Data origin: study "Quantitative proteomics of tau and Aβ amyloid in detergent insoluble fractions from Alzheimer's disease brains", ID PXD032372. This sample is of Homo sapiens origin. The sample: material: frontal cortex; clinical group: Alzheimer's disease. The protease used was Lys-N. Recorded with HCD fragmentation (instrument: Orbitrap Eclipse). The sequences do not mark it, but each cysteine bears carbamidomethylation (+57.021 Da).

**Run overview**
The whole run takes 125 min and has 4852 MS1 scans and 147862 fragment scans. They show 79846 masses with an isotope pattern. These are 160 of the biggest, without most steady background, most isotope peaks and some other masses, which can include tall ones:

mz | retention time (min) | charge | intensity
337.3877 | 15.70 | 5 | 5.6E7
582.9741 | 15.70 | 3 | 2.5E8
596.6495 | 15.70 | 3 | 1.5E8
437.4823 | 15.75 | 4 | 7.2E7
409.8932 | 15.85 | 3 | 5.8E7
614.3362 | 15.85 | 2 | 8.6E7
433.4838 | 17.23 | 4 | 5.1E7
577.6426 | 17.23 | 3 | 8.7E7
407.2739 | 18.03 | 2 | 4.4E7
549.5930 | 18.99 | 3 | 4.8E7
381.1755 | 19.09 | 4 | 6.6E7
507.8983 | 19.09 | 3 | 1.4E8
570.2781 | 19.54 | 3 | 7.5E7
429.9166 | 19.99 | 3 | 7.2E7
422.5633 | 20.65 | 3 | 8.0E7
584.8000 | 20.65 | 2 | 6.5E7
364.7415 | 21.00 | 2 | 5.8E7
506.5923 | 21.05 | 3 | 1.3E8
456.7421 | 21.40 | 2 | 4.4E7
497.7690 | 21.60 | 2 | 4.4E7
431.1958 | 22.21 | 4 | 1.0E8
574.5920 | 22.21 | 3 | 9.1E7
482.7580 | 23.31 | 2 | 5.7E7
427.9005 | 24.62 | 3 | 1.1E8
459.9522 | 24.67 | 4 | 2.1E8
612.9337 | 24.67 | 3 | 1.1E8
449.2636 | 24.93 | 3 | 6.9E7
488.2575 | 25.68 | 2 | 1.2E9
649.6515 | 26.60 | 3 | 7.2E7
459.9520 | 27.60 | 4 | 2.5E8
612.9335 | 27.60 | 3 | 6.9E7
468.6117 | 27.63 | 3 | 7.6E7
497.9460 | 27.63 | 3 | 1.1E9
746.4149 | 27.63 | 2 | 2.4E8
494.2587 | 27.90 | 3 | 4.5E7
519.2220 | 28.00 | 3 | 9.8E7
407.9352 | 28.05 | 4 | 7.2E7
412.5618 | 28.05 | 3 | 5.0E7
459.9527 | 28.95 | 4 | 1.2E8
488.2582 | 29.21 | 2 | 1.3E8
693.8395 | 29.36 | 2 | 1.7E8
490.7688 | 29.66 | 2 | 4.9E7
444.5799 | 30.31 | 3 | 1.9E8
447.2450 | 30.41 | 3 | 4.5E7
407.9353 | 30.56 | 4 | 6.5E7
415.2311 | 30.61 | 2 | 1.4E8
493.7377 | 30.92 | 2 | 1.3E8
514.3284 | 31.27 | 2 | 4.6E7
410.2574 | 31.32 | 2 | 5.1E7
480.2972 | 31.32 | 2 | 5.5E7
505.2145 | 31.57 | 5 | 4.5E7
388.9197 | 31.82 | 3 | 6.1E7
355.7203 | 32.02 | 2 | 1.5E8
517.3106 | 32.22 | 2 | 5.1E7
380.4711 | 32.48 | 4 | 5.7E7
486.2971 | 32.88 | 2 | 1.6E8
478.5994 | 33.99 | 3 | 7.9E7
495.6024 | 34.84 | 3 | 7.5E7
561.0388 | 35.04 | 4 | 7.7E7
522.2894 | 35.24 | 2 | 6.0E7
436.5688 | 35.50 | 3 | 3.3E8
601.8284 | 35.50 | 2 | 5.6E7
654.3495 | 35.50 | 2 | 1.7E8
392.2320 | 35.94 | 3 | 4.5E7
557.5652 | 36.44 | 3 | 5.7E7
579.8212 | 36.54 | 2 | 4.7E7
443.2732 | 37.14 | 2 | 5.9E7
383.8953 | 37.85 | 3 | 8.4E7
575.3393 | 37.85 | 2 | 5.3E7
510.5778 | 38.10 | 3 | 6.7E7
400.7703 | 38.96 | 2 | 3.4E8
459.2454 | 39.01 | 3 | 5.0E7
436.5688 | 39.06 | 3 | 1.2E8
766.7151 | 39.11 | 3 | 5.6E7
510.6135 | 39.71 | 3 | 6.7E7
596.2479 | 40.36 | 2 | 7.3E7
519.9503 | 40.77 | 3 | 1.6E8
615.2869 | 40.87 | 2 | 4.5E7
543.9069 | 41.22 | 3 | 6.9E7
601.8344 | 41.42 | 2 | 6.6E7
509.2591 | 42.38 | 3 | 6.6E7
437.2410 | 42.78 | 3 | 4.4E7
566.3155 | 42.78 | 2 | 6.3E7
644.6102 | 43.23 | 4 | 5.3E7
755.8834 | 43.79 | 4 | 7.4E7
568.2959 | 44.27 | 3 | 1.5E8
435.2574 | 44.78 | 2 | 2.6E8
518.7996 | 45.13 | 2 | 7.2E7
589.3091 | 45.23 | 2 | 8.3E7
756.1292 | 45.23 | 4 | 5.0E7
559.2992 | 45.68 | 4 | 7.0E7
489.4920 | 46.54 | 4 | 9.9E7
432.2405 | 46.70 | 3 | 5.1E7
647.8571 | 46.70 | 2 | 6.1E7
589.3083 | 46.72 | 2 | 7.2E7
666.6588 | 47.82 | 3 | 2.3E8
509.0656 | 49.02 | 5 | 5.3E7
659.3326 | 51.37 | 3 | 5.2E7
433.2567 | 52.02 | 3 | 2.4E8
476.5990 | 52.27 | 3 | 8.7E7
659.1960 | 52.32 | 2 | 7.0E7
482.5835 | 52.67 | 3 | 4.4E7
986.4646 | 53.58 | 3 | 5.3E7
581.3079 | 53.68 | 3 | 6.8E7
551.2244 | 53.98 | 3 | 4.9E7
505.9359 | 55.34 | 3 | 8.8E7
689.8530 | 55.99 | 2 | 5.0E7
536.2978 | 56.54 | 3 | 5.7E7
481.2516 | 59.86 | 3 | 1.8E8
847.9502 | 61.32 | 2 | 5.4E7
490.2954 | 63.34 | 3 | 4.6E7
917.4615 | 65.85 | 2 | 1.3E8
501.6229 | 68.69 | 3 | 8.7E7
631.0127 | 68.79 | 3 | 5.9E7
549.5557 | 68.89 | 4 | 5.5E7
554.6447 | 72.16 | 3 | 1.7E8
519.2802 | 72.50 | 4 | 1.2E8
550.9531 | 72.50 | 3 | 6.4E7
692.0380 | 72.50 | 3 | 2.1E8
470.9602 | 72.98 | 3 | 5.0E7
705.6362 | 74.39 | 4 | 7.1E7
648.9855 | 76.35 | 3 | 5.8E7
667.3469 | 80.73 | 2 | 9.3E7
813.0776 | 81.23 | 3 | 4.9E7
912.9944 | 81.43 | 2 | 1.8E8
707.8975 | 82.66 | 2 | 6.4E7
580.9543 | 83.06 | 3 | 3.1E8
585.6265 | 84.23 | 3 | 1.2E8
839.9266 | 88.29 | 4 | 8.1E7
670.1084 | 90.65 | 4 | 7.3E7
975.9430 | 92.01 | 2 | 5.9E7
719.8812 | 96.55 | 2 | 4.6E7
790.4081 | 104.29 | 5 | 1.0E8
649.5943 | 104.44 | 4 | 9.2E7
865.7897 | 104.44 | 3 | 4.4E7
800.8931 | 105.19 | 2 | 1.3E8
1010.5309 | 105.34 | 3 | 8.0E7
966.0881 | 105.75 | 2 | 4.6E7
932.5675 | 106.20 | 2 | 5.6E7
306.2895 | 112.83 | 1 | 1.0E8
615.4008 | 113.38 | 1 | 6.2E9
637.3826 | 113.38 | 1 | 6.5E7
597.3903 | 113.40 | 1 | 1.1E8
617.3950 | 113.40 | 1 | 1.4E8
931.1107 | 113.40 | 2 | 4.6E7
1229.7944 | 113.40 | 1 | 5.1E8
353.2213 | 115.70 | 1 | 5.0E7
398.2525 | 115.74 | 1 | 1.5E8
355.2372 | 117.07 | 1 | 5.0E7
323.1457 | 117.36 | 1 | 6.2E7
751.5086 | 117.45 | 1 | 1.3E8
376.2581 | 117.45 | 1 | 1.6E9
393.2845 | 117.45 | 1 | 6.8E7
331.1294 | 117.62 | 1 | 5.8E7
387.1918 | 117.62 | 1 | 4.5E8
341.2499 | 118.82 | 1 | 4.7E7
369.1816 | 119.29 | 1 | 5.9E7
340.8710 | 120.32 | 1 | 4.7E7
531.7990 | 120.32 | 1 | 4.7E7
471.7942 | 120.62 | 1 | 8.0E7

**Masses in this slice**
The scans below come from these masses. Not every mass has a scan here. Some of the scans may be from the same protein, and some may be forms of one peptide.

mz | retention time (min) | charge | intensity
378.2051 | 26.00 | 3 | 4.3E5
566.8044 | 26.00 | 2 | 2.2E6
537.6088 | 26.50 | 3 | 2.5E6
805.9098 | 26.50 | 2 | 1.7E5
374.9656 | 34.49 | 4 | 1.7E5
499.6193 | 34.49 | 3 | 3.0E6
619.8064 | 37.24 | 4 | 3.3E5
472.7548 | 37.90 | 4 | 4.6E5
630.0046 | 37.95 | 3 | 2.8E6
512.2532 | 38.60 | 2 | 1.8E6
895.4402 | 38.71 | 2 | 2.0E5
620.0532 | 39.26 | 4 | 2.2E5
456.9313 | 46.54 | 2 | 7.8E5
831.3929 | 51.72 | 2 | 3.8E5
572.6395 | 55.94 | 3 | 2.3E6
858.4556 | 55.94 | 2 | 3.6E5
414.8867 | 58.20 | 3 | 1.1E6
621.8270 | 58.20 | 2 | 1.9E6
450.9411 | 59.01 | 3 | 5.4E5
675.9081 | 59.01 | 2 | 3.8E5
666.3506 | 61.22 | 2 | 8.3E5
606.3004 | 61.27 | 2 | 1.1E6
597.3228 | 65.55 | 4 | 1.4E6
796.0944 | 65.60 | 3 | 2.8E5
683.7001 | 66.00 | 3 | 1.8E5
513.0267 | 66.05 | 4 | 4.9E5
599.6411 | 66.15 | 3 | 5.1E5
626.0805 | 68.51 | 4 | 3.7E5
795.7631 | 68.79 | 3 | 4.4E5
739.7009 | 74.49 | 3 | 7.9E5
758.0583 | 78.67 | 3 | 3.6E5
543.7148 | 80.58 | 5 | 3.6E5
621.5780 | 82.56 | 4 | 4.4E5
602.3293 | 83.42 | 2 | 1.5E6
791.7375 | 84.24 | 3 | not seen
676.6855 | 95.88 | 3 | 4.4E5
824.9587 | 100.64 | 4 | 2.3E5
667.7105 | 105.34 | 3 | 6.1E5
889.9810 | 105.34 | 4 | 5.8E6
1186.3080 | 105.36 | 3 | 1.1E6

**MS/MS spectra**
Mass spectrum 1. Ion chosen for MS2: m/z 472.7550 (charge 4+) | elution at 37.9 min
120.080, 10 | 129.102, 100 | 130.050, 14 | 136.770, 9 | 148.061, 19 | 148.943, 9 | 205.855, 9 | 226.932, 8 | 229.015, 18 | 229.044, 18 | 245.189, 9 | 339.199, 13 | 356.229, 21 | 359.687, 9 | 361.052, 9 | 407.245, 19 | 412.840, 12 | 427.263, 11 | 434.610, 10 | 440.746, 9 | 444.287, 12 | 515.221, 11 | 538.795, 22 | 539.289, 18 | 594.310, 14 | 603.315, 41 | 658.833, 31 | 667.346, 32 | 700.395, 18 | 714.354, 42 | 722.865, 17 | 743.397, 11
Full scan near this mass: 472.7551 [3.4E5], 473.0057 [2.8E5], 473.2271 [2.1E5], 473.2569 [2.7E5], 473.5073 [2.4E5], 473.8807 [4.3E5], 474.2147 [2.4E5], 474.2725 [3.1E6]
Top hit: KQVAQQEAERARFVVE, probability 90%
Annotated peaks:
  148.061 y1
  538.795 y9(2+)
  603.315 y10(2+)
  667.346 y11(2+)
  356.229 b3
  427.263 b4
  130.050 y1-18
  594.310 y10-18(2+)
  658.833 y11-17(2+)
  722.865 y12-17(2+)
  120.080 b2-18(2+)
  339.199 b3-17

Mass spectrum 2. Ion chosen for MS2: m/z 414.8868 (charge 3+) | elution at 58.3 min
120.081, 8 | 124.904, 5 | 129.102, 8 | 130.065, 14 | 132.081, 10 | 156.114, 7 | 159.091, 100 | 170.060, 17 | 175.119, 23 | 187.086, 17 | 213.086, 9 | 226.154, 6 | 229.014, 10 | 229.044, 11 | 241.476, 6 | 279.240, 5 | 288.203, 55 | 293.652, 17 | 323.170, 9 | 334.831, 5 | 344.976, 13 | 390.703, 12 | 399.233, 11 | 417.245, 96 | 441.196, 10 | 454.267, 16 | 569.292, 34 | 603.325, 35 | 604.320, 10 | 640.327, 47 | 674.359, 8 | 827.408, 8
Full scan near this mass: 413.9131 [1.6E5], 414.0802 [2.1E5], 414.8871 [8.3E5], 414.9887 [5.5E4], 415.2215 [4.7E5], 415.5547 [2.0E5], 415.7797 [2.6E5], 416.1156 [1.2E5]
Top hit: KPDIDAWELR, probability 99%
Annotated peaks:
  175.119 y1
  288.203 y2
  417.245 y3
  603.325 y4
  674.359 y5
  226.154 b2
  454.267 b4
  569.292 b5
  640.327 b6
  399.233 y3-18
  293.652 y4-17(2+)
  323.170 b3-18
  213.086 internal-PD
  441.196 internal-PDID
  159.091 W immonium

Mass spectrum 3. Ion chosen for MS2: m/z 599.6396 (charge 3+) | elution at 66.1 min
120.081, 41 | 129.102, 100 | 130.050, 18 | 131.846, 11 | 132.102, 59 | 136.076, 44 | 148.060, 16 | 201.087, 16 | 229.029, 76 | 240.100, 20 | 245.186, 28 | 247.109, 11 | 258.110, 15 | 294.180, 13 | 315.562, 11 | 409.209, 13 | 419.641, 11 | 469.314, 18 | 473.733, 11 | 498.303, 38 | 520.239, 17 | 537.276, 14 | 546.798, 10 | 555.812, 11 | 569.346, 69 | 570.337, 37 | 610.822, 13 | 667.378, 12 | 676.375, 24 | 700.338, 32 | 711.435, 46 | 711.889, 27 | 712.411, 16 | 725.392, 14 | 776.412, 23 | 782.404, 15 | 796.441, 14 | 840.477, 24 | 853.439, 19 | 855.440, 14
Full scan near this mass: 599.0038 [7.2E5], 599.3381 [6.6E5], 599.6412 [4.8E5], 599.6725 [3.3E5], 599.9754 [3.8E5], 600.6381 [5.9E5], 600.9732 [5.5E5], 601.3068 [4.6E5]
Top hit: KLQVELEQEYQDKF, probability 99%
Annotated peaks:
  294.180 y2
  409.209 y3
  537.276 y4
  700.338 y5
  469.314 b4
  711.435 b6
  840.477 b7
  520.239 y4-17
  120.081 F immonium
  136.076 Y immonium

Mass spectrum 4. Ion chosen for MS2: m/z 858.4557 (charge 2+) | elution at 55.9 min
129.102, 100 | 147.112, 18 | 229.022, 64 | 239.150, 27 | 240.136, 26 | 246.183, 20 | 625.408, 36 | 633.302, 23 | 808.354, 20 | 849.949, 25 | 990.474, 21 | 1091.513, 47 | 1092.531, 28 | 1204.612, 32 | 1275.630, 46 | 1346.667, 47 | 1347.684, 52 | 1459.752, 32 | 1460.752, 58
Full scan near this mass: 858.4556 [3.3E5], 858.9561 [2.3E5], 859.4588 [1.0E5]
Top hit: KQLAALTLEDEEEVK, probability 99%
Annotated peaks:
  147.112 y1
  246.183 y2
  633.302 y5
  990.474 y8
  1091.513 y9
  1204.612 y10
  1275.630 y11
  1346.667 y12
  1459.752 y13
  625.408 b6
  129.102 y1-18
  239.150 b2-18
  240.136 b2-17
  849.949 p-17(2+)

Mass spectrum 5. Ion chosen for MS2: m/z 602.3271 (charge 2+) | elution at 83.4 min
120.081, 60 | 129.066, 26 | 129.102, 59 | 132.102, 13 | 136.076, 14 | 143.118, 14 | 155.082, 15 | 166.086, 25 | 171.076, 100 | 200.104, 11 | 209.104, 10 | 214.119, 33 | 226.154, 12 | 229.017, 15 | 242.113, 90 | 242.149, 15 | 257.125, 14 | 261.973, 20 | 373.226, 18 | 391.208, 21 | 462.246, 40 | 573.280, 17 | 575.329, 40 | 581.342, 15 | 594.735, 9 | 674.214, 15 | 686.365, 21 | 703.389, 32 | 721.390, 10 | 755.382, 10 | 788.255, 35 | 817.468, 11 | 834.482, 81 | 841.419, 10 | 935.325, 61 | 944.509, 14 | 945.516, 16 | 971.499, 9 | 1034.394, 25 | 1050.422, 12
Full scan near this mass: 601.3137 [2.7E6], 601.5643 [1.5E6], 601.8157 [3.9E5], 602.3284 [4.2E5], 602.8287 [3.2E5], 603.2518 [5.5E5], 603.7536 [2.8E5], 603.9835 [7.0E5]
Top hit: (ac)-AGAQPGVHALQL, probability 99%
Annotated peaks:
  132.102 y1
  581.342 y5
  834.482 y8
  171.076 b2
  242.113 b3
  242.149 y2-18
  945.516 y9-17
  214.119 a3
  257.125 internal-GAQ
  391.208 internal-PGVH
  462.246 internal-PGVHA
  575.329 internal-PGVHAL

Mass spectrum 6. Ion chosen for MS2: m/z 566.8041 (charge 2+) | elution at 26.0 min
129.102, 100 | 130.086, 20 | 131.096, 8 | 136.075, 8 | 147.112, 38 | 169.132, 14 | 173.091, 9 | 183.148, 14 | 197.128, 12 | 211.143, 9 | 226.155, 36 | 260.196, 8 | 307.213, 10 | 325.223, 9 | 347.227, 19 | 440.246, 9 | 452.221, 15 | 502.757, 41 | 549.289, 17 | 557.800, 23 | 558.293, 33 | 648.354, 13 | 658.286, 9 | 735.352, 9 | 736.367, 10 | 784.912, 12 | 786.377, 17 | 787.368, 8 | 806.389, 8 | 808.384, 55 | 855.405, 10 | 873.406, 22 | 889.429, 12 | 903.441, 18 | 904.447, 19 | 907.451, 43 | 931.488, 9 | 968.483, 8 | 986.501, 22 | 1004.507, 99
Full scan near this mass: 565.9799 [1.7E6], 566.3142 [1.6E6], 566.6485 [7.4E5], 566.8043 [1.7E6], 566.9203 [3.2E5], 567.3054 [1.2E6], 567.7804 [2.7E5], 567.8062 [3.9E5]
Top hit: KPVCVSDSLK, probability 99%
Annotated peaks:
  147.112 y1
  260.196 y2
  347.227 y3
  549.289 y5
  648.354 y6
  808.384 y7
  907.451 y8
  1004.507 y9
  502.757 y9(2+)
  226.155 b2
  325.223 b3
  786.377 b7
  873.406 b8
  986.501 b9
  129.102 y1-18
  130.086 y1-17
  307.213 b3-18
  855.405 b8-18
  968.483 b9-18
  557.800 p-18(2+)
  558.293 p-17(2+)
  169.132 internal-PV-28
  197.128 internal-PV
  658.286 internal-PVCVSD

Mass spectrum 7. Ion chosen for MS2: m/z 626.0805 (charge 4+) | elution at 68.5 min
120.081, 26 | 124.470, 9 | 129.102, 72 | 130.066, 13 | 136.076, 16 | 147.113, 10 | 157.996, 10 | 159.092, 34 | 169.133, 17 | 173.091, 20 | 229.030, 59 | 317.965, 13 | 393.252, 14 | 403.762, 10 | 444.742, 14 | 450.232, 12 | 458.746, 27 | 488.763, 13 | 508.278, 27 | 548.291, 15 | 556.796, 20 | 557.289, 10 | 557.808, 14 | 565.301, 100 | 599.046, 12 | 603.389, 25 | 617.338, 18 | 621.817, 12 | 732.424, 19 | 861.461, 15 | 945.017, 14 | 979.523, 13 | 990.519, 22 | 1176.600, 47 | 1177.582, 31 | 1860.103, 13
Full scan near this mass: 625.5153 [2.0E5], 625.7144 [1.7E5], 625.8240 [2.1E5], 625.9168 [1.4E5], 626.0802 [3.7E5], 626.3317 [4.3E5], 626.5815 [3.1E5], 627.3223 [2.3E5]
Top hit: KTKTSQGNAVNPVWEEEPIVFK, probability 90%
Annotated peaks:
  147.113 y1
  393.252 y3
  603.389 y5
  732.424 y6
  861.461 y7
  990.519 y8
  1176.600 y9
  458.746 b9(2+)
  508.278 b10(2+)
  565.301 b11(2+)
  129.102 y1-18
  450.232 b9-17(2+)
  556.796 b11-17(2+)
  621.817 p-17(4+)
  120.081 F immonium
  159.092 W immonium

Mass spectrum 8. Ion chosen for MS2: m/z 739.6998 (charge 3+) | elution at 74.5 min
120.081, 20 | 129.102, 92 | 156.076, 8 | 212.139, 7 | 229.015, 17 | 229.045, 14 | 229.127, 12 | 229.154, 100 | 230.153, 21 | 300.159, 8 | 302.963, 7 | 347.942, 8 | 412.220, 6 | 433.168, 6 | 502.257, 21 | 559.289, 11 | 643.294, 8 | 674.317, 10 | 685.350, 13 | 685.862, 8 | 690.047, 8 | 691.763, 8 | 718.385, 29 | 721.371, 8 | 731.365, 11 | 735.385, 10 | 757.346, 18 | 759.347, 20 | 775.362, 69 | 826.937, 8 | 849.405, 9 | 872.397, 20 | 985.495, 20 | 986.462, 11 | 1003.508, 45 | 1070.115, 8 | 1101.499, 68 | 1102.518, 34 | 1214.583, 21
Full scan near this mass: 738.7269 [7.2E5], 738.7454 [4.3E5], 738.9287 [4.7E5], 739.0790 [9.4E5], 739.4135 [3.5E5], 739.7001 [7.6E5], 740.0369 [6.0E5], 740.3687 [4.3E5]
Top hit: KTPSSEELGGDIPGKEFDTPL, probability 90%
Annotated peaks:
  229.154 y2
  1003.508 y9
  502.257 y9(2+)
  230.153 b2
  759.347 b7
  986.462 b10
  1101.499 b11
  1214.583 b12
  985.495 y9-18
  721.371 y14-17(2+)
  212.139 b2-18
  412.220 internal-PGKE
  559.289 internal-PGKEF
  643.294 internal-PSSEEL
  120.081 F immonium

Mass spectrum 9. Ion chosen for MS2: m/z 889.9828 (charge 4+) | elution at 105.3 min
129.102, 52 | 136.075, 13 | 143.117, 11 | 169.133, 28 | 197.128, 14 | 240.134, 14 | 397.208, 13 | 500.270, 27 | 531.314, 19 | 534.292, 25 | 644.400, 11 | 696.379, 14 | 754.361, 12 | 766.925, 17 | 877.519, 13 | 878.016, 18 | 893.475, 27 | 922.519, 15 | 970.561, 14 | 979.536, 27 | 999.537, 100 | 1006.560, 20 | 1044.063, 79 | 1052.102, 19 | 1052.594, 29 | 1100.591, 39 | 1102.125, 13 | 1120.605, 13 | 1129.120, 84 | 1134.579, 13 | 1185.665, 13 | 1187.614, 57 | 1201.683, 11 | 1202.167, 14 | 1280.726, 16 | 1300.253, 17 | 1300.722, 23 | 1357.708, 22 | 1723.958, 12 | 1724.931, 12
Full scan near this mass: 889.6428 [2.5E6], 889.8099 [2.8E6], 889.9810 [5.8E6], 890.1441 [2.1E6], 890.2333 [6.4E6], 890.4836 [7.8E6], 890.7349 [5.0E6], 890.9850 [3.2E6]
Top hit: KEIYPYVIQELRPTLNELGISTPEELGLDKV, probability 90%
Annotated peaks:
  531.314 y5
  644.400 y6
  999.537 y9
  500.270 y9(2+)
  1100.591 y10
  1187.614 y11
  1357.708 y13
  534.292 b4
  893.475 b7
  1006.560 b8
  766.925 b12(2+)
  922.519 b15(2+)
  979.536 b16(2+)
  1044.063 b17(2+)
  696.379 b17(3+)
  1129.120 b19(2+)
  1185.665 b20(2+)
  240.134 b2-18
  1120.605 b19-17(2+)
  136.075 Y immonium

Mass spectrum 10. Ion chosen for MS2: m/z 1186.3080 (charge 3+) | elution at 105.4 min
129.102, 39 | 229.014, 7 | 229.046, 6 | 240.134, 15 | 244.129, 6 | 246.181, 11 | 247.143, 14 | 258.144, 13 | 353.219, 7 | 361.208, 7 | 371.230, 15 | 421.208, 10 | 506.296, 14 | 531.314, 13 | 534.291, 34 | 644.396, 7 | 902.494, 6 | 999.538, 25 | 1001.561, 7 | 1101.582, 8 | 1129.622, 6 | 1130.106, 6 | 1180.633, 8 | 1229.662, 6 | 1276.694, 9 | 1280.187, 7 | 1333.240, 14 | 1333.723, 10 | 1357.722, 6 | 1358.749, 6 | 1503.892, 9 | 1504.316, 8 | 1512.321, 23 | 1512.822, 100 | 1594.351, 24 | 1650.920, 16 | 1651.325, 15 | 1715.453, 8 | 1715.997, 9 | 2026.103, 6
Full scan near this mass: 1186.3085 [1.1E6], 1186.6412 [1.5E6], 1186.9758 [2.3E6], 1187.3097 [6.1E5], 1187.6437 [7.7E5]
The same neutral mass as scan 9, at another charge and at about the same time. Recurring here: scan 9's b4, y5, y6, y9 and y13.
Top hit: KEIYPYVIQELRPTLNELGISTPEELGLDKV, probability 90%
Annotated peaks:
  246.181 y2
  361.208 y3
  531.314 y5
  644.396 y6
  902.494 y8
  999.538 y9
  1357.722 y13
  1512.321 y27(2+)
  258.144 b2
  371.230 b3
  534.291 b4
  240.134 b2-18
  353.219 b3-18
  1358.749 b11-18
  506.296 a4
  1180.633 p-17(3+)

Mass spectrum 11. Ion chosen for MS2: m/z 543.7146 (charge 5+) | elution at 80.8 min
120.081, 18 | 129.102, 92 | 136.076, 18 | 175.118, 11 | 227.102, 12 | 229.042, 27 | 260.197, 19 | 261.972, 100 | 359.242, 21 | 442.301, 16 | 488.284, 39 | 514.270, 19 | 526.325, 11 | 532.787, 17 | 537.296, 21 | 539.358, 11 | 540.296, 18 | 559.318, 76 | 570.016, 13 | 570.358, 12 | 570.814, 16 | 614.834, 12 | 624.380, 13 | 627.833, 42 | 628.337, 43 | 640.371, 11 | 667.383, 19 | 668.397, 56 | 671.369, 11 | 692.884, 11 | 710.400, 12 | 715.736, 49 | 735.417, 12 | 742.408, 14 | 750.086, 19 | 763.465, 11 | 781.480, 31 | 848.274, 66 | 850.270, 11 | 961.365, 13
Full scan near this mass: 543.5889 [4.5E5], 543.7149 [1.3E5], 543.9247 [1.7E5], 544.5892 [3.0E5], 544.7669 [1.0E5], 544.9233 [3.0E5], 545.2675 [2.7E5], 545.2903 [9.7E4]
Top hit: KLQVTPEGRIPLKNIYRLFSADR, probability 90%
Annotated peaks:
  175.118 y1
  514.270 y8(2+)
  570.814 y9(2+)
  627.833 y10(2+)
  640.371 y16(3+)
  715.736 y18(3+)
  570.358 b5
  120.081 F immonium
  136.076 Y immonium
  628.337 y10(2+) M+1

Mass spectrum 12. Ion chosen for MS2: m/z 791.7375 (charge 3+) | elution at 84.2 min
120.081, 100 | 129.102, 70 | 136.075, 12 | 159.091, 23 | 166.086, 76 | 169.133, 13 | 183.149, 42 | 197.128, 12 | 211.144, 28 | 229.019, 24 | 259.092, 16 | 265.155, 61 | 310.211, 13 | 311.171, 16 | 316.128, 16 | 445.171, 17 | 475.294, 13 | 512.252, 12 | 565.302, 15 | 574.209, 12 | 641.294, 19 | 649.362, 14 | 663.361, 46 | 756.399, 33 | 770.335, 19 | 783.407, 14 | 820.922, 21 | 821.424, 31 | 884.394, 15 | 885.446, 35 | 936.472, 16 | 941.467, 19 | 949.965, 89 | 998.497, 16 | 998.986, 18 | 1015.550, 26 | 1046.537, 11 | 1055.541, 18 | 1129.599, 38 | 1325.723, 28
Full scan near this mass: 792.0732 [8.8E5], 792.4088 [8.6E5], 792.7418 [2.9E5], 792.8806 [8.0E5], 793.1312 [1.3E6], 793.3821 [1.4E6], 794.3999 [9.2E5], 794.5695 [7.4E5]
Against scan 7, this peptide measures about 128.10 Da lighter. Recurring here: scan 7's b11(2+). Moved by the same mass: scan 7's y3 to 265.155 (y2 here), y5 to 475.294 (y4 here).
Top hit: KTKTSQGNAVNPVWEEEPIVF, probability 99%
Annotated peaks:
  166.086 y1
  265.155 y2
  475.294 y4
  1015.550 b10
  1129.599 b11
  565.302 b11(2+)
  1325.723 b13
  663.361 b13(2+)
  756.399 b14(2+)
  820.922 b15(2+)
  885.446 b16(2+)
  949.965 b17(2+)
  998.497 b18(2+)
  941.467 b17-17(2+)
  1046.537 b19-17(2+)
  169.133 internal-PV-28
  183.149 internal-PI-28
  197.128 internal-PV
  211.144 internal-PI
  259.092 internal-EE
  310.211 internal-PIV
  311.171 internal-VNP
  316.128 internal-WE
  445.171 internal-WEE
  512.252 internal-PVWE
  641.294 internal-PVWEE
  770.335 internal-PVWEEE
  120.081 F immonium
  159.091 W immonium
  821.424 b15(2+) M+1

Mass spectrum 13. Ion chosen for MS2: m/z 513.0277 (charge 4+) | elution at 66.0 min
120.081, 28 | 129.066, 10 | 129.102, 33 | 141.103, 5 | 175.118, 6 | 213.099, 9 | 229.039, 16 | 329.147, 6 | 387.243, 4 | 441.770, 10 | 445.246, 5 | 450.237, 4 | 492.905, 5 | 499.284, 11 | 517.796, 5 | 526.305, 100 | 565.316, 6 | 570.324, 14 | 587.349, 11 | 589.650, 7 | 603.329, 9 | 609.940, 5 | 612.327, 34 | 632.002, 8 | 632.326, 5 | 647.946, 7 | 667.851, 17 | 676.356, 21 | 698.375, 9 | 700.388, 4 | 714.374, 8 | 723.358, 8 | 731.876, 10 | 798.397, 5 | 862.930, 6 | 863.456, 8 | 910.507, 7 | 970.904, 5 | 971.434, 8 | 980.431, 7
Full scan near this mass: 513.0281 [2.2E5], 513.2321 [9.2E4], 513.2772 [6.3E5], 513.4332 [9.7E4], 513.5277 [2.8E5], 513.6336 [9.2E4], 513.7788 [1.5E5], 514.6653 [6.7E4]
Top hit: KIAEGAQQGDPLSRYIFR, probability 90%
Annotated peaks:
  175.118 y1
  526.305 y8(2+)
  612.327 y10(2+)
  676.356 y11(2+)
  499.284 b5
  570.324 b6
  698.375 b7
  517.796 y8-17(2+)
  603.329 y10-18(2+)
  667.851 y11-17(2+)
  731.876 y12-17(2+)
  129.066 internal-GA
  120.081 F immonium

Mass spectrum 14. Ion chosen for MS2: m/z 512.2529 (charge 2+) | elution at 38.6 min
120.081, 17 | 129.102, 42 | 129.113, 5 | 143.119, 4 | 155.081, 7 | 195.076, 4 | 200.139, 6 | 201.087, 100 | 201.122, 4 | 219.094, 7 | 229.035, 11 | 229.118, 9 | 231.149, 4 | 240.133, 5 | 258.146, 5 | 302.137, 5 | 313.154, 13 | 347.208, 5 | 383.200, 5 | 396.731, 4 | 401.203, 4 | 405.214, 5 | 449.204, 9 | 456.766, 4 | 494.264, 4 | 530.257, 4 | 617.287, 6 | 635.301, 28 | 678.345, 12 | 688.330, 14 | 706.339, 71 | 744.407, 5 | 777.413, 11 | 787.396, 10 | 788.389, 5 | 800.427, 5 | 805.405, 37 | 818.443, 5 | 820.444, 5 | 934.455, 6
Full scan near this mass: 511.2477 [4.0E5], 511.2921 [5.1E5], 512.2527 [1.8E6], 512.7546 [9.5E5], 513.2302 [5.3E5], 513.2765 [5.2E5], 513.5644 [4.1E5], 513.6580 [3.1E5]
Top hit: KEFTEAVEA, probability 99%
Annotated peaks:
  219.094 y2
  258.146 b2
  405.214 b3
  635.301 b5
  706.339 b6
  805.405 b7
  934.455 b8
  201.087 y2-18
  240.133 b2-18
  617.287 b5-18
  688.330 b6-18
  787.396 b7-18
  788.389 b7-17
  678.345 a6
  777.413 a7
  201.122 internal-VE-28
  229.118 internal-VE
  401.203 internal-TEAV
  449.204 internal-FTEA
  120.081 F immonium

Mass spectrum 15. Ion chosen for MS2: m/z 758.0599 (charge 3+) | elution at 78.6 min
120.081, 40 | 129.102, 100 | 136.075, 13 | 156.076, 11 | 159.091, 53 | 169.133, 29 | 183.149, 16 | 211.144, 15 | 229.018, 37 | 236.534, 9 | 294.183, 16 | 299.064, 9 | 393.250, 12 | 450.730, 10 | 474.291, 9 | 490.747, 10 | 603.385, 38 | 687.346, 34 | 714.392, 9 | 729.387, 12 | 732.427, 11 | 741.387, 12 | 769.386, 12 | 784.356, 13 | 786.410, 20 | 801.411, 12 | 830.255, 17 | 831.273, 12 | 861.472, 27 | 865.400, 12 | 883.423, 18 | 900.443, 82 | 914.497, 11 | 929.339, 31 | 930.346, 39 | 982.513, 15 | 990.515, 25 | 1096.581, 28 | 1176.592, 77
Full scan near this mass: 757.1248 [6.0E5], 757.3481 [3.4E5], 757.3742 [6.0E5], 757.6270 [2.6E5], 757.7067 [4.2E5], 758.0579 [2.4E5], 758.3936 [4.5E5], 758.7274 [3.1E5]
Compared with scan 7, the neutral mass is about 229.14 Da lighter. Recurring here: scan 7's y3, y5, y6, y7, y8 and y9. Moved by the same mass, divided by the ion's charge: scan 7's b11(2+) to 450.730 (b9(2+) here).
Top hit: KTSQGNAVNPVWEEEPIVFK, probability 99%
Annotated peaks:
  294.183 y2
  393.250 y3
  603.385 y5
  732.427 y6
  861.472 y7
  990.515 y8
  1176.592 y9
  687.346 b7
  786.410 b8
  450.730 b9(2+)
  1096.581 b11
  129.102 y1-18
  769.386 b8-17
  883.423 b9-17
  490.747 b10-17(2+)
  183.149 internal-PI-28
  211.144 internal-PI
  120.081 F immonium
  159.091 W immonium

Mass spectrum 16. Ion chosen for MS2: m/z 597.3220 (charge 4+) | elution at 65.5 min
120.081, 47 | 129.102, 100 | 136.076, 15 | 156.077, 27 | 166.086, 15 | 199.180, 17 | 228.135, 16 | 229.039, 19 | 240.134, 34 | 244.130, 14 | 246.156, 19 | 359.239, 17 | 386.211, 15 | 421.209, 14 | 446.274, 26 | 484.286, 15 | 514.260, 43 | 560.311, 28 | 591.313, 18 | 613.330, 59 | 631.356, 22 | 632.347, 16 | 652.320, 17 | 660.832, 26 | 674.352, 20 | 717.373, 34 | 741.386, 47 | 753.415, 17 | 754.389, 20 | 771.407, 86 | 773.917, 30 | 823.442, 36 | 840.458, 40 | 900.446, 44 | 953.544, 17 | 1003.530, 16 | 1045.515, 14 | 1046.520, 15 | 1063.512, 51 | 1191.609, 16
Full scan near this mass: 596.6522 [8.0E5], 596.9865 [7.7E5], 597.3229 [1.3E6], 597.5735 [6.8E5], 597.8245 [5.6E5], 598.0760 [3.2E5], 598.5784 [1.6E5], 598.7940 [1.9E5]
Top hit: KQEQVQVLIEKYEPNNSLAR, probability 99%
Annotated peaks:
  246.156 y2
  359.239 y3
  446.274 y4
  560.311 y5
  674.352 y6
  771.407 y7
  900.446 y8
  1063.512 y9
  1191.609 y10
  660.832 y11(2+)
  717.373 y12(2+)
  773.917 y13(2+)
  823.442 y14(2+)
  386.211 b3
  514.260 b4
  613.330 b5
  741.386 b6
  840.458 b7
  953.544 b8
  753.415 y7-18
  754.389 y7-17
  1045.515 y9-18
  652.320 y11-17(2+)
  240.134 b2-17
  120.081 b2-18(2+)
  228.135 internal-QV
  421.209 internal-EKY
  136.076 Y immonium
  1046.520 y9-18 M+1

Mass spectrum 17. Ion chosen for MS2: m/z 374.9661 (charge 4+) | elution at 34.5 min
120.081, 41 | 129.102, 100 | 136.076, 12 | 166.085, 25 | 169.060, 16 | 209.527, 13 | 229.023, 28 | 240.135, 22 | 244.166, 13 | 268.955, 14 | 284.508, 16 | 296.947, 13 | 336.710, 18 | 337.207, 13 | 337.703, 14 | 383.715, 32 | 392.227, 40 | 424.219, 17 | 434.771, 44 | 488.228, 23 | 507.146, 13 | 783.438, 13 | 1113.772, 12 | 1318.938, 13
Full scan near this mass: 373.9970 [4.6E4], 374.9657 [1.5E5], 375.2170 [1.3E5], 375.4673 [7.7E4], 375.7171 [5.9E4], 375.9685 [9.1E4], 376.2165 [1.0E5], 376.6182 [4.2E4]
Top hit: KEIRQQILDEKP, probability 90%
Annotated peaks:
  244.166 y2
  488.228 y4
  783.438 b6
  392.227 b6(2+)
  337.207 b8(3+)
  240.135 b2-18
  383.715 b6-17(2+)

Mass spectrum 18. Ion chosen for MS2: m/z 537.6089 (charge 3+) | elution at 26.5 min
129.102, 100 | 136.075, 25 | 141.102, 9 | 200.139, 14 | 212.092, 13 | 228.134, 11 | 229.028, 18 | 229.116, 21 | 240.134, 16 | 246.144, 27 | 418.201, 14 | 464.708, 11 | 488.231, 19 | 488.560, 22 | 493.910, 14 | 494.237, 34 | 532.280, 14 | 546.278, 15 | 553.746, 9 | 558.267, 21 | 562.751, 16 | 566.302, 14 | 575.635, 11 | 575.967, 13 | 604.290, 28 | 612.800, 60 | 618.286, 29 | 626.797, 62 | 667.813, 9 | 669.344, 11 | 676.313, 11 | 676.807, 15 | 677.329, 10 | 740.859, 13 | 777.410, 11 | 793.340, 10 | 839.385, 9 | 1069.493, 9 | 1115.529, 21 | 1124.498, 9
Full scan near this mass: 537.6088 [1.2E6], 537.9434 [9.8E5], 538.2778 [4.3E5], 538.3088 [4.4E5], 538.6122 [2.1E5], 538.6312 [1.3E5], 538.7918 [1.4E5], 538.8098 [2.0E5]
Top hit: KEGVKTENNDHINL, probability 90%
Annotated peaks:
  246.144 y2
  1069.493 y9
  1115.529 b10
  558.267 b10(2+)
  626.797 b11(2+)
  228.134 y2-18
  229.116 y2-17
  240.134 b2-18
  618.286 b11-17(2+)

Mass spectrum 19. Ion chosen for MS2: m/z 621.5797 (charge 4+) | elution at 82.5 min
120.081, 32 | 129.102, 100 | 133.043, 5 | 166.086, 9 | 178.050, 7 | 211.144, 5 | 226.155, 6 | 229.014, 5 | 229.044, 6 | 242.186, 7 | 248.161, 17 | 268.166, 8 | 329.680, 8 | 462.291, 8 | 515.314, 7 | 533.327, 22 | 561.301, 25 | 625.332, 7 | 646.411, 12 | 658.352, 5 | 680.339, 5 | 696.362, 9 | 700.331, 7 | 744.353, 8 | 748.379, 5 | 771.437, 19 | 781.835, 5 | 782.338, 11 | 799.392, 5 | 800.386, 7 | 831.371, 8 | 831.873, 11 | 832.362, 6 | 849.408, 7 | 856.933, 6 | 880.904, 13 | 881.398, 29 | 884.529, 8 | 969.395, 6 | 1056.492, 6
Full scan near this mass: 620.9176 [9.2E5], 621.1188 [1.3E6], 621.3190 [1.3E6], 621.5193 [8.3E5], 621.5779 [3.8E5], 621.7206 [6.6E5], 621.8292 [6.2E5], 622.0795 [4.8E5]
Top hit: KTSPFPILLSFENHVDSPKQQA, probability 60%
Annotated peaks:
  700.331 y12(2+)
  800.386 y14(2+)
  856.933 y15(2+)
  561.301 b5
  658.352 b6
  329.680 b6(2+)
  771.437 b7
  884.529 b8
  120.081 F immonium

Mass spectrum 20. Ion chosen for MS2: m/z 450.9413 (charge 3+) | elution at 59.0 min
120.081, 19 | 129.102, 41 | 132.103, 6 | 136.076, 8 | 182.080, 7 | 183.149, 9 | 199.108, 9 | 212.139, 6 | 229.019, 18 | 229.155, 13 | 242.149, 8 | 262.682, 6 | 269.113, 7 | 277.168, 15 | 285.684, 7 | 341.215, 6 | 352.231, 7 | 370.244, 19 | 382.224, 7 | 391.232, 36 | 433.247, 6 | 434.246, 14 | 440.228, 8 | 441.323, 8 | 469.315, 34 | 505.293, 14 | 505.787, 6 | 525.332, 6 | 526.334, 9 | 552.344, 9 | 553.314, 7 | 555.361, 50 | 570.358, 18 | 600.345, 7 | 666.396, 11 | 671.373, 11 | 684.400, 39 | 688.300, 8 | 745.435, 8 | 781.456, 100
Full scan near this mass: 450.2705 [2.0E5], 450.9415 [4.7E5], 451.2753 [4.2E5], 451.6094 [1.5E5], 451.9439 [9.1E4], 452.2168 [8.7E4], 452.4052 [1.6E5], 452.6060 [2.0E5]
Top hit: KLQVTPEGRIPL, probability 99%
Annotated peaks:
  132.103 y1
  229.155 y2
  555.361 y5
  684.400 y6
  781.456 y7
  391.232 y7(2+)
  370.244 b3
  469.315 b4
  570.358 b5
  285.684 b5(2+)
  505.293 b9(2+)
  666.396 y6-18
  382.224 y7-18(2+)
  433.247 y8-17(2+)
  352.231 b3-18
  552.344 b5-18
  277.168 b5-17(2+)
  199.108 internal-TP
  242.149 internal-LQ
  341.215 internal-LQV
  440.228 internal-PEGR

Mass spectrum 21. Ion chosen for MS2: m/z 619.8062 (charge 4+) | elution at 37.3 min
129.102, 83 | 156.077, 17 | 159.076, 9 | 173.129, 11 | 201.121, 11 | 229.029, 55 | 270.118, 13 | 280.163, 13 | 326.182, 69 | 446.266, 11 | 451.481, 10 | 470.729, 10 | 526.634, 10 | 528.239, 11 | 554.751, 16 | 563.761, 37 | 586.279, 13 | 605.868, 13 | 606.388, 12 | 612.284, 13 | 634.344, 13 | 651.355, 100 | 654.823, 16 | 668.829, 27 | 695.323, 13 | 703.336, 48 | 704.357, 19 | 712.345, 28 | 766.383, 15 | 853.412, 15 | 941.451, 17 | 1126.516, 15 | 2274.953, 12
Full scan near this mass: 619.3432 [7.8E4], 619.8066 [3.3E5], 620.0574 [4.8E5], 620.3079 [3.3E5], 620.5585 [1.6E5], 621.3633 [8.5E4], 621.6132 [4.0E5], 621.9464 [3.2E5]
Top hit: KISEDSNHGSAPLSLSSDPGKVNH, probability 99%
Annotated peaks:
  156.077 y1
  270.118 y2
  651.355 y6
  326.182 y6(2+)
  766.383 y7
  853.412 y8
  470.729 y9(2+)
  528.239 b10(2+)
  1126.516 b11
  563.761 b11(2+)
  612.284 b12(2+)
  668.829 b13(2+)
  712.345 b14(2+)
  703.336 b21(3+)
  554.751 b11-18(2+)
  159.076 internal-SA
  173.129 internal-IS-28
  201.121 internal-IS

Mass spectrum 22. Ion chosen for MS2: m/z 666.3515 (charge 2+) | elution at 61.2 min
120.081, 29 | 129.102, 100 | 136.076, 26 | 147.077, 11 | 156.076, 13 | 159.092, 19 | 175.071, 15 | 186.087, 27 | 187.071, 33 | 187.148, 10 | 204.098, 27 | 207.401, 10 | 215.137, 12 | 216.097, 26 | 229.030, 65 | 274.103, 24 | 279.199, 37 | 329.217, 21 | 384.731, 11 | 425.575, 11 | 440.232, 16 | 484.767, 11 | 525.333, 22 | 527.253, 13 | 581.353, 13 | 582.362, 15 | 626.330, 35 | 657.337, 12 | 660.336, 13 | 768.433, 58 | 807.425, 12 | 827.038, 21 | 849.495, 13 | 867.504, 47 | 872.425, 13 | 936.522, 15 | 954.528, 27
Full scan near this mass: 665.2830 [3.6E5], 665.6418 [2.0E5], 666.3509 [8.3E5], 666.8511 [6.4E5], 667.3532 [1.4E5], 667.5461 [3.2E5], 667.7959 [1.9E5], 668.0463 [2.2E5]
Top hit: KLSPVGWVSSSQG, probability 99%
Annotated peaks:
  204.098 y2
  329.217 b3
  525.333 b5
  582.362 b6
  768.433 b7
  384.731 b7(2+)
  867.504 b8
  954.528 b9
  186.087 y2-18
  187.071 y2-17
  274.103 y3-17
  849.495 b8-18
  936.522 b9-18
  657.337 p-18(2+)
  626.330 internal-PVGWVS
  159.092 W immonium

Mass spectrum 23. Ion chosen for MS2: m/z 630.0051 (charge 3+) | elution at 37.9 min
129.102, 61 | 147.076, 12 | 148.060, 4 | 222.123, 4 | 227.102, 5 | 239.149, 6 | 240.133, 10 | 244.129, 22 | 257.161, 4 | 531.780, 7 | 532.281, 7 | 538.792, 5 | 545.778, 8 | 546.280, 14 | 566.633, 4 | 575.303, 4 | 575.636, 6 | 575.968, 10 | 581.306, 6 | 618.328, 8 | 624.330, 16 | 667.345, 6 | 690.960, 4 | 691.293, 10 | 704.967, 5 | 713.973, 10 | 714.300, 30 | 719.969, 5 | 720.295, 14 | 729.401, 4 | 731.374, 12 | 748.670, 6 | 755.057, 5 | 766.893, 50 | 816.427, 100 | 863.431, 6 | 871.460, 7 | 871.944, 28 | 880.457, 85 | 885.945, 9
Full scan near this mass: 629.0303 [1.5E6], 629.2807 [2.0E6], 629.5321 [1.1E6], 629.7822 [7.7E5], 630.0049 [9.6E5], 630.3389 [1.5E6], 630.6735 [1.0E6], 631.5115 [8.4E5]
The same neutral mass as scan 1, at another charge and at about the same time. Shared peaks include that scan's y1, y9(2+) and y11(2+).
Top hit: KQVAQQEAERARFVVE, probability 90%
Annotated peaks:
  148.060 y1
  538.792 y9(2+)
  667.345 y11(2+)
  731.374 y12(2+)
  766.893 y13(2+)
  816.427 y14(2+)
  880.457 y15(2+)
  257.161 b2
  871.944 y15-17(2+)
  239.149 b2-18
  240.133 b2-17
  624.330 p-17(3+)

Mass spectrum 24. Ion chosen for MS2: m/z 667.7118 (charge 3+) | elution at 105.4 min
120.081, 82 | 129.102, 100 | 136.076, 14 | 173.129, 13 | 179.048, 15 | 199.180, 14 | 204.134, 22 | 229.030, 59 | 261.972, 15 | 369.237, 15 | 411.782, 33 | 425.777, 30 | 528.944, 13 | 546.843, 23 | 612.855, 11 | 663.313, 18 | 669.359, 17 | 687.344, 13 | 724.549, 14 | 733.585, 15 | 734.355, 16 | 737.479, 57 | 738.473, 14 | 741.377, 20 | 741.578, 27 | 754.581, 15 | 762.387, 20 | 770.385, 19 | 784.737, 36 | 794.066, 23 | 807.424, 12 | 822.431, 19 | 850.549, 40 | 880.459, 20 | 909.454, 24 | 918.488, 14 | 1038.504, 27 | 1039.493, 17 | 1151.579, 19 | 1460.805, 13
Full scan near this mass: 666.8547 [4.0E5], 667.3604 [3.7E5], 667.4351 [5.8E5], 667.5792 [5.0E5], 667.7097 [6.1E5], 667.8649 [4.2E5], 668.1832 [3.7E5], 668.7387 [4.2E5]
Top hit: KRLPLEILEFVQEAMKG, probability 90%
Annotated peaks:
  204.134 y2
  663.313 y6
  762.387 y7
  909.454 y8
  1038.504 y9
  1151.579 y10
  737.479 b6
  369.237 b6(2+)
  850.549 b7
  425.777 b7(2+)
  546.843 b9(2+)
  120.081 F immonium

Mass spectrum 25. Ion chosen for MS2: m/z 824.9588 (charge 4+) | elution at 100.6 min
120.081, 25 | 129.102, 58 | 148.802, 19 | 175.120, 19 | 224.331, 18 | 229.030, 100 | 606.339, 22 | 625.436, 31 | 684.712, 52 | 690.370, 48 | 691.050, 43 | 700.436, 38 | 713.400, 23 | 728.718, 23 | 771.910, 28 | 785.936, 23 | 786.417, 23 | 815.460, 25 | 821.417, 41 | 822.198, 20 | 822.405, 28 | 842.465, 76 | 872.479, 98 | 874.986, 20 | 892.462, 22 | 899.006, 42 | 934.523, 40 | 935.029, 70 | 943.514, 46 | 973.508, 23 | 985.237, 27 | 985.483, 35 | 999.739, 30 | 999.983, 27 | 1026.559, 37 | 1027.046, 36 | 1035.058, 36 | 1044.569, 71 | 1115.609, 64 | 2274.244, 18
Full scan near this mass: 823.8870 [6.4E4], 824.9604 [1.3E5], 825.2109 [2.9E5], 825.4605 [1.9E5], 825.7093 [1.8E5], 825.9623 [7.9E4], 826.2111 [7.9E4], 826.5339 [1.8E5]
Top hit: KKAAIISAEGDSKAAELIANSLATAGDGLIELR, probability 90%
Annotated peaks:
  175.120 y1
  700.436 y6
  815.460 y7
  872.479 y8
  943.514 y9
  1044.569 y10
  1115.609 y11
  129.102 b2(2+)
  625.436 b6
  785.936 b16(2+)
  842.465 b17(2+)
  899.006 b18(2+)
  934.523 b19(2+)
  1035.058 b21(2+)
  690.370 b21(3+)
  1026.559 y10-18
  606.339 y12-17(2+)
  935.029 b19(2+) M+1

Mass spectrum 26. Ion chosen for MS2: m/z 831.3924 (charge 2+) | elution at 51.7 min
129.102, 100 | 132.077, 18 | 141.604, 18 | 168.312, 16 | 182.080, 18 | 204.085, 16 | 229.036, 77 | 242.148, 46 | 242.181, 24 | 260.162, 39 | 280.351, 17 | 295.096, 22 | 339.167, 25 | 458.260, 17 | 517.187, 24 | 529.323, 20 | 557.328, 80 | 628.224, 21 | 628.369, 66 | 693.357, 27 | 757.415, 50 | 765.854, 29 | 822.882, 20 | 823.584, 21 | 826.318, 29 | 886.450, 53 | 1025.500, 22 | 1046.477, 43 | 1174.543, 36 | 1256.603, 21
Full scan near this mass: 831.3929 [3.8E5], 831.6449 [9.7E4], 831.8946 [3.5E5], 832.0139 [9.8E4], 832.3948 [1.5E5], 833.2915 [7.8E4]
Top hit: KLTDVAEECQNNQL, probability 99%
Annotated peaks:
  260.162 y2
  458.260 b4
  557.328 b5
  628.369 b6
  757.415 b7
  886.450 b8
  1046.477 b9
  1174.543 b10
  765.854 b13(2+)
  242.148 y2-18
  822.882 p-17(2+)
  517.187 internal-CQNN

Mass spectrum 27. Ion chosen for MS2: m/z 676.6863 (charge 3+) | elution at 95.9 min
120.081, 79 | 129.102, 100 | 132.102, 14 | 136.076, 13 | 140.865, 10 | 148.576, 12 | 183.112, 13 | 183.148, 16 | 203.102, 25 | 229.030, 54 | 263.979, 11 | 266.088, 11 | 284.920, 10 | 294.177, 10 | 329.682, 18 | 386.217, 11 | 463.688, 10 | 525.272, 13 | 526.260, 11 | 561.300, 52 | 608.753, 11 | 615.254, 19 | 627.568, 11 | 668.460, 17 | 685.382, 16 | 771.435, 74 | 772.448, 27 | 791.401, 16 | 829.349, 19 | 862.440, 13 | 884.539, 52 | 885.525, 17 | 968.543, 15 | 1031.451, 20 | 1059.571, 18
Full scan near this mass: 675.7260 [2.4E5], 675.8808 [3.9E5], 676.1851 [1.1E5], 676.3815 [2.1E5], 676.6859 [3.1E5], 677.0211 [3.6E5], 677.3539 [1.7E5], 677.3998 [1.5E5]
Top hit: KTSPFPILLSFENHVDSP, probability 90%
Annotated peaks:
  203.102 y2
  1031.451 y9
  561.300 b5
  329.682 b6(2+)
  771.435 b7
  386.217 b7(2+)
  884.539 b8
  120.081 F immonium

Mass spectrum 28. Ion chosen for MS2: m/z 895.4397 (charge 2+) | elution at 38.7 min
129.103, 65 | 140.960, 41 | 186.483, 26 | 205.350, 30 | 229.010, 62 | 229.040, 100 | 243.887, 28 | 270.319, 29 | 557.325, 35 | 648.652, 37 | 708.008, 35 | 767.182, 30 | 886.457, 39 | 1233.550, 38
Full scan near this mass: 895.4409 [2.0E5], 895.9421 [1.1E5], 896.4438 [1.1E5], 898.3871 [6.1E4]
Top hit: KLTDVAEECQNNQLK, probability 60%
Annotated peaks:
  1233.550 y10
  557.325 b5
  886.457 b8
  129.103 y1-18

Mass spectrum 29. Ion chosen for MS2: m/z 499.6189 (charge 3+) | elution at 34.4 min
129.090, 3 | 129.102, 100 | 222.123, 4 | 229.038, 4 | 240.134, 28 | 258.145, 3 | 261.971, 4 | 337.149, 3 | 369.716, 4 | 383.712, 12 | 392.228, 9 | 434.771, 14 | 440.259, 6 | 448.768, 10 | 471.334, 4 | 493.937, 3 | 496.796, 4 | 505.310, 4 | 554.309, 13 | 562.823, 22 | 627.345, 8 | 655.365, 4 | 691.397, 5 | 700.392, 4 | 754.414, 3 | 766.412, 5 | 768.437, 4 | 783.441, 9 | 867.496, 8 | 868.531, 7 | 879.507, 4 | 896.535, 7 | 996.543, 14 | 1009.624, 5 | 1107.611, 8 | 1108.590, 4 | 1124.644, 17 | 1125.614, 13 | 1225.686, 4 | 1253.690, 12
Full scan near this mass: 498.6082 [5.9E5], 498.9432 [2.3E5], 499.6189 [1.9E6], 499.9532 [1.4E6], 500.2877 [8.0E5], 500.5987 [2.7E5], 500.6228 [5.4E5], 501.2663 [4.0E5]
Top hit: KEIRQQILDEKP, probability 99%
Annotated peaks:
  258.145 b2
  783.441 b6
  392.228 b6(2+)
  896.535 b7
  448.768 b7(2+)
  1009.624 b8
  505.310 b8(2+)
  1124.644 b9
  562.823 b9(2+)
  1253.690 b10
  627.345 b10(2+)
  691.397 b11(2+)
  1108.590 y9-18
  240.134 b2-18
  766.412 b6-17
  383.712 b6-17(2+)
  879.507 b7-17
  440.259 b7-17(2+)
  496.796 b8-17(2+)
  1107.611 b9-17
  554.309 b9-17(2+)
  868.531 a7
  1225.686 a10
  493.937 p-17(3+)

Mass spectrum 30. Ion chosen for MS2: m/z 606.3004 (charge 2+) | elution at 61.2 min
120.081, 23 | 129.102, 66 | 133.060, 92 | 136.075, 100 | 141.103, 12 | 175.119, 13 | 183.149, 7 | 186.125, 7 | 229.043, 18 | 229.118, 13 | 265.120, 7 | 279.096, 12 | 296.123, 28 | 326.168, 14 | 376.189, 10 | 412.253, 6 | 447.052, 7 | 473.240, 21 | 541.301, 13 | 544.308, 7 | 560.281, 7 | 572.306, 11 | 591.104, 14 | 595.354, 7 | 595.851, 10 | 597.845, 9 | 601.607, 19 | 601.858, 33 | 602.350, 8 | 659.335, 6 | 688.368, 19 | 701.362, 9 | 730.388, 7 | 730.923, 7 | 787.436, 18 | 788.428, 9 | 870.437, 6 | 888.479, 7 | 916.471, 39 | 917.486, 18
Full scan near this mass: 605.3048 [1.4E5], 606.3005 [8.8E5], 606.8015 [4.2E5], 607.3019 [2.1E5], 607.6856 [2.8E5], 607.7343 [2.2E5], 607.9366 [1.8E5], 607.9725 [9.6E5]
Top hit: KSPVEFVEYN, probability 99%
Annotated peaks:
  133.060 y1
  296.123 y2
  412.253 b4
  541.301 b5
  688.368 b6
  787.436 b7
  916.471 b8
  279.096 y2-17
  888.479 a8
  229.118 internal-VE
  326.168 internal-PVE
  376.189 internal-VEF
  473.240 internal-PVEF
  572.306 internal-PVEFV
  120.081 F immonium
  136.075 Y immonium

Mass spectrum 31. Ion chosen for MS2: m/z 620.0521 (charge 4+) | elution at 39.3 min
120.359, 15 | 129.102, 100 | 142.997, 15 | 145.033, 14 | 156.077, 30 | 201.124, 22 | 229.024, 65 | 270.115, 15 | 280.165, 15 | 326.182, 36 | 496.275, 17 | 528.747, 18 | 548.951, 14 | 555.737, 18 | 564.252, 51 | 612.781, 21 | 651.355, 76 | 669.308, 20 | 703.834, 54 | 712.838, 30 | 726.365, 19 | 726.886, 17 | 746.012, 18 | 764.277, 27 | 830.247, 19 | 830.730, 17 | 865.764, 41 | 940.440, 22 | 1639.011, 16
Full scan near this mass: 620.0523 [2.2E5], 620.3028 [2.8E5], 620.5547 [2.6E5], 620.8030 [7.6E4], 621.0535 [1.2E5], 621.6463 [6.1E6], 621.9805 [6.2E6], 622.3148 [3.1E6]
Against scan 21, this peptide measures about 0.98 Da heavier. The peaks in common include scan 21's y1, y2, y6 and y6(2+). Moved by the same mass, divided by the ion's charge: that scan's b11(2+) to 564.252, b12(2+) to 612.781, b13(2+) to 669.308, b14(2+) to 712.838.
Top hit: KISEDSN(deam)HGSAPLSLSSDPGKVNH, probability 75%
Annotated peaks:
  156.077 y1
  270.115 y2
  651.355 y6
  326.182 y6(2+)
  940.440 y9
  746.012 y22(3+)
  564.252 b11(2+)
  612.781 b12(2+)
  669.308 b13(2+)
  712.838 b14(2+)
  555.737 b11-17(2+)
  703.834 b14-18(2+)
  201.124 internal-IS

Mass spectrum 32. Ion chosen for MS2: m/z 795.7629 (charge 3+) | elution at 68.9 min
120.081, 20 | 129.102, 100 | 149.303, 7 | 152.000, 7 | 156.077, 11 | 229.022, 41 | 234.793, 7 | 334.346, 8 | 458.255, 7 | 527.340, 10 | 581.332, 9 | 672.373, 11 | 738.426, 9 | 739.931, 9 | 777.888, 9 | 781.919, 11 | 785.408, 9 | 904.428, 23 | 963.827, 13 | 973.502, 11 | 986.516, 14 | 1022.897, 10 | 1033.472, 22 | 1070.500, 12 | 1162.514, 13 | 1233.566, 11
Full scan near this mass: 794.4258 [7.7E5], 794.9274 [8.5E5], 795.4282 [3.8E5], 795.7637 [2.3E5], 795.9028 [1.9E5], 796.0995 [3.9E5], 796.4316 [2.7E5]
Top hit: KLLIQKLTDVAEECQNNQLK, probability 90%
Annotated peaks:
  904.428 y7
  1033.472 y8
  1162.514 y9
  527.340 b9(2+)
  129.102 y1-18

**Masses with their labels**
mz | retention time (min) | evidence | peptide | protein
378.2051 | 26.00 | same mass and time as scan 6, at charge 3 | KPVCVSDSLK | PLCB1
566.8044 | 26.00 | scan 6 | KPVCVSDSLK | PLCB1
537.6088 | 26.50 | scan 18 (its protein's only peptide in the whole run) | KEGVKTENNDHINL | SUMO2 (rests on one peptide)
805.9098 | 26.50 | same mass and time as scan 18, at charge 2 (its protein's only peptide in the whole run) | KEGVKTENNDHINL | SUMO2 (rests on one peptide)
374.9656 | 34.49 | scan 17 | KEIRQQILDEKP | PLCB1
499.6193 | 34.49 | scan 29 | KEIRQQILDEKP | PLCB1
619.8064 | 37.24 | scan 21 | KISEDSNHGSAPLSLSSDPGKVNH | PLCB1
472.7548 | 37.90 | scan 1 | KQVAQQEAERARFVVE | PHB1
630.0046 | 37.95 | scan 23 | KQVAQQEAERARFVVE | PHB1
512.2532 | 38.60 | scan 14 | KEFTEAVEA | PHB1
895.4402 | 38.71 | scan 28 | KLTDVAEECQNNQLK (uncertain) | PLCB1, if the peptide is right
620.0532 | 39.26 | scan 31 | KISEDSN(deam)HGSAPLSLSSDPGKVNH (uncertain) | PLCB1, if the peptide is right
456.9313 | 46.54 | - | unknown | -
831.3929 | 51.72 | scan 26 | KLTDVAEECQNNQL | PLCB1
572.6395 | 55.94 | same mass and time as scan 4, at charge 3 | KQLAALTLEDEEEVK | PLCB1
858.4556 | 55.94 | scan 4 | KQLAALTLEDEEEVK | PLCB1
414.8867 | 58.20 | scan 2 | KPDIDAWELR | COX5A
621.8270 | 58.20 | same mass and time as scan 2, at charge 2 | KPDIDAWELR | COX5A
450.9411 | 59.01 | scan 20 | KLQVTPEGRIPL | PLCB1
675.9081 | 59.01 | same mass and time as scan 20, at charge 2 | KLQVTPEGRIPL | PLCB1
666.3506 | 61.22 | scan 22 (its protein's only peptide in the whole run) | KLSPVGWVSSSQG | CDC42EP1 (rests on one peptide)
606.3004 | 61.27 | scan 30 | KSPVEFVEYN | PLCB1
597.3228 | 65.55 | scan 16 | KQEQVQVLIEKYEPNNSLAR | PLCB1
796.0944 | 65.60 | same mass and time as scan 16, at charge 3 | KQEQVQVLIEKYEPNNSLAR | PLCB1
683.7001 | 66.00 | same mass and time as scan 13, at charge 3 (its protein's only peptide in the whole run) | KIAEGAQQGDPLSRYIFR | NAGK (rests on one peptide)
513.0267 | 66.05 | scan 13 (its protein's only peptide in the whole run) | KIAEGAQQGDPLSRYIFR | NAGK (rests on one peptide)
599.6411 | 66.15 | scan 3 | KLQVELEQEYQDKF | PLCB1
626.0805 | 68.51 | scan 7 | KTKTSQGNAVNPVWEEEPIVFK | PLCB1
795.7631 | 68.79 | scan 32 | KLLIQKLTDVAEECQNNQLK | PLCB1
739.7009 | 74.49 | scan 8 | KTPSSEELGGDIPGKEFDTPL | PLCB1
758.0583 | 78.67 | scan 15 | KTSQGNAVNPVWEEEPIVFK | PLCB1
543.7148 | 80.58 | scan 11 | KLQVTPEGRIPLKNIYRLFSADR | PLCB1
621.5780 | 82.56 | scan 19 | KTSPFPILLSFENHVDSPKQQA (uncertain) | PLCB1, if the peptide is right
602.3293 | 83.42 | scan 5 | (ac)-AGAQPGVHALQL | PLCB1 (or a close relative)
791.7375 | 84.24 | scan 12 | KTKTSQGNAVNPVWEEEPIVF | PLCB1
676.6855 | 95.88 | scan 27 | KTSPFPILLSFENHVDSP | PLCB1
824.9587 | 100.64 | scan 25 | KKAAIISAEGDSKAAELIANSLATAGDGLIELR | PHB1
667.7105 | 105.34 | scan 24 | KRLPLEILEFVQEAMKG | PLCB1
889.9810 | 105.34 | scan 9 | KEIYPYVIQELRPTLNELGISTPEELGLDKV | COX5A
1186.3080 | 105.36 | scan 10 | KEIYPYVIQELRPTLNELGISTPEELGLDKV | COX5A

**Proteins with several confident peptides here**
- Scans 1, 14, 23 and 25: 3 peptides of Prohibitin 1 (PHB1, P35232). These scans cover residues 177-201 and 207-239 of its 272 residues.
- Scans 2, 9 and 10: 2 peptides of Cytochrome c oxidase subunit 5A, mitochondrial (COX5A, P20674). These scans cover residues 62-71 and 120-150 of its 150 residues.
- Scans 3, 4, 5, 6, 7, 8, 11, 12, 15, 16, 17, 20, 21, 24, 26, 27, 29, 30 and 32: 18 peptides of 1-phosphatidylinositol 4,5-bisphosphate phosphodiesterase beta-1 (PLCB1, Q9NQ66). These scans cover residues 2-23, 160-182, 267-286, 401-418, 581-590, 714-735, 825-839, 1036-1055 and 1129-1216 of its 1216 residues. 1 of the peptides could also come from a close relative. Scans 19, 28 and 31 may belong here too.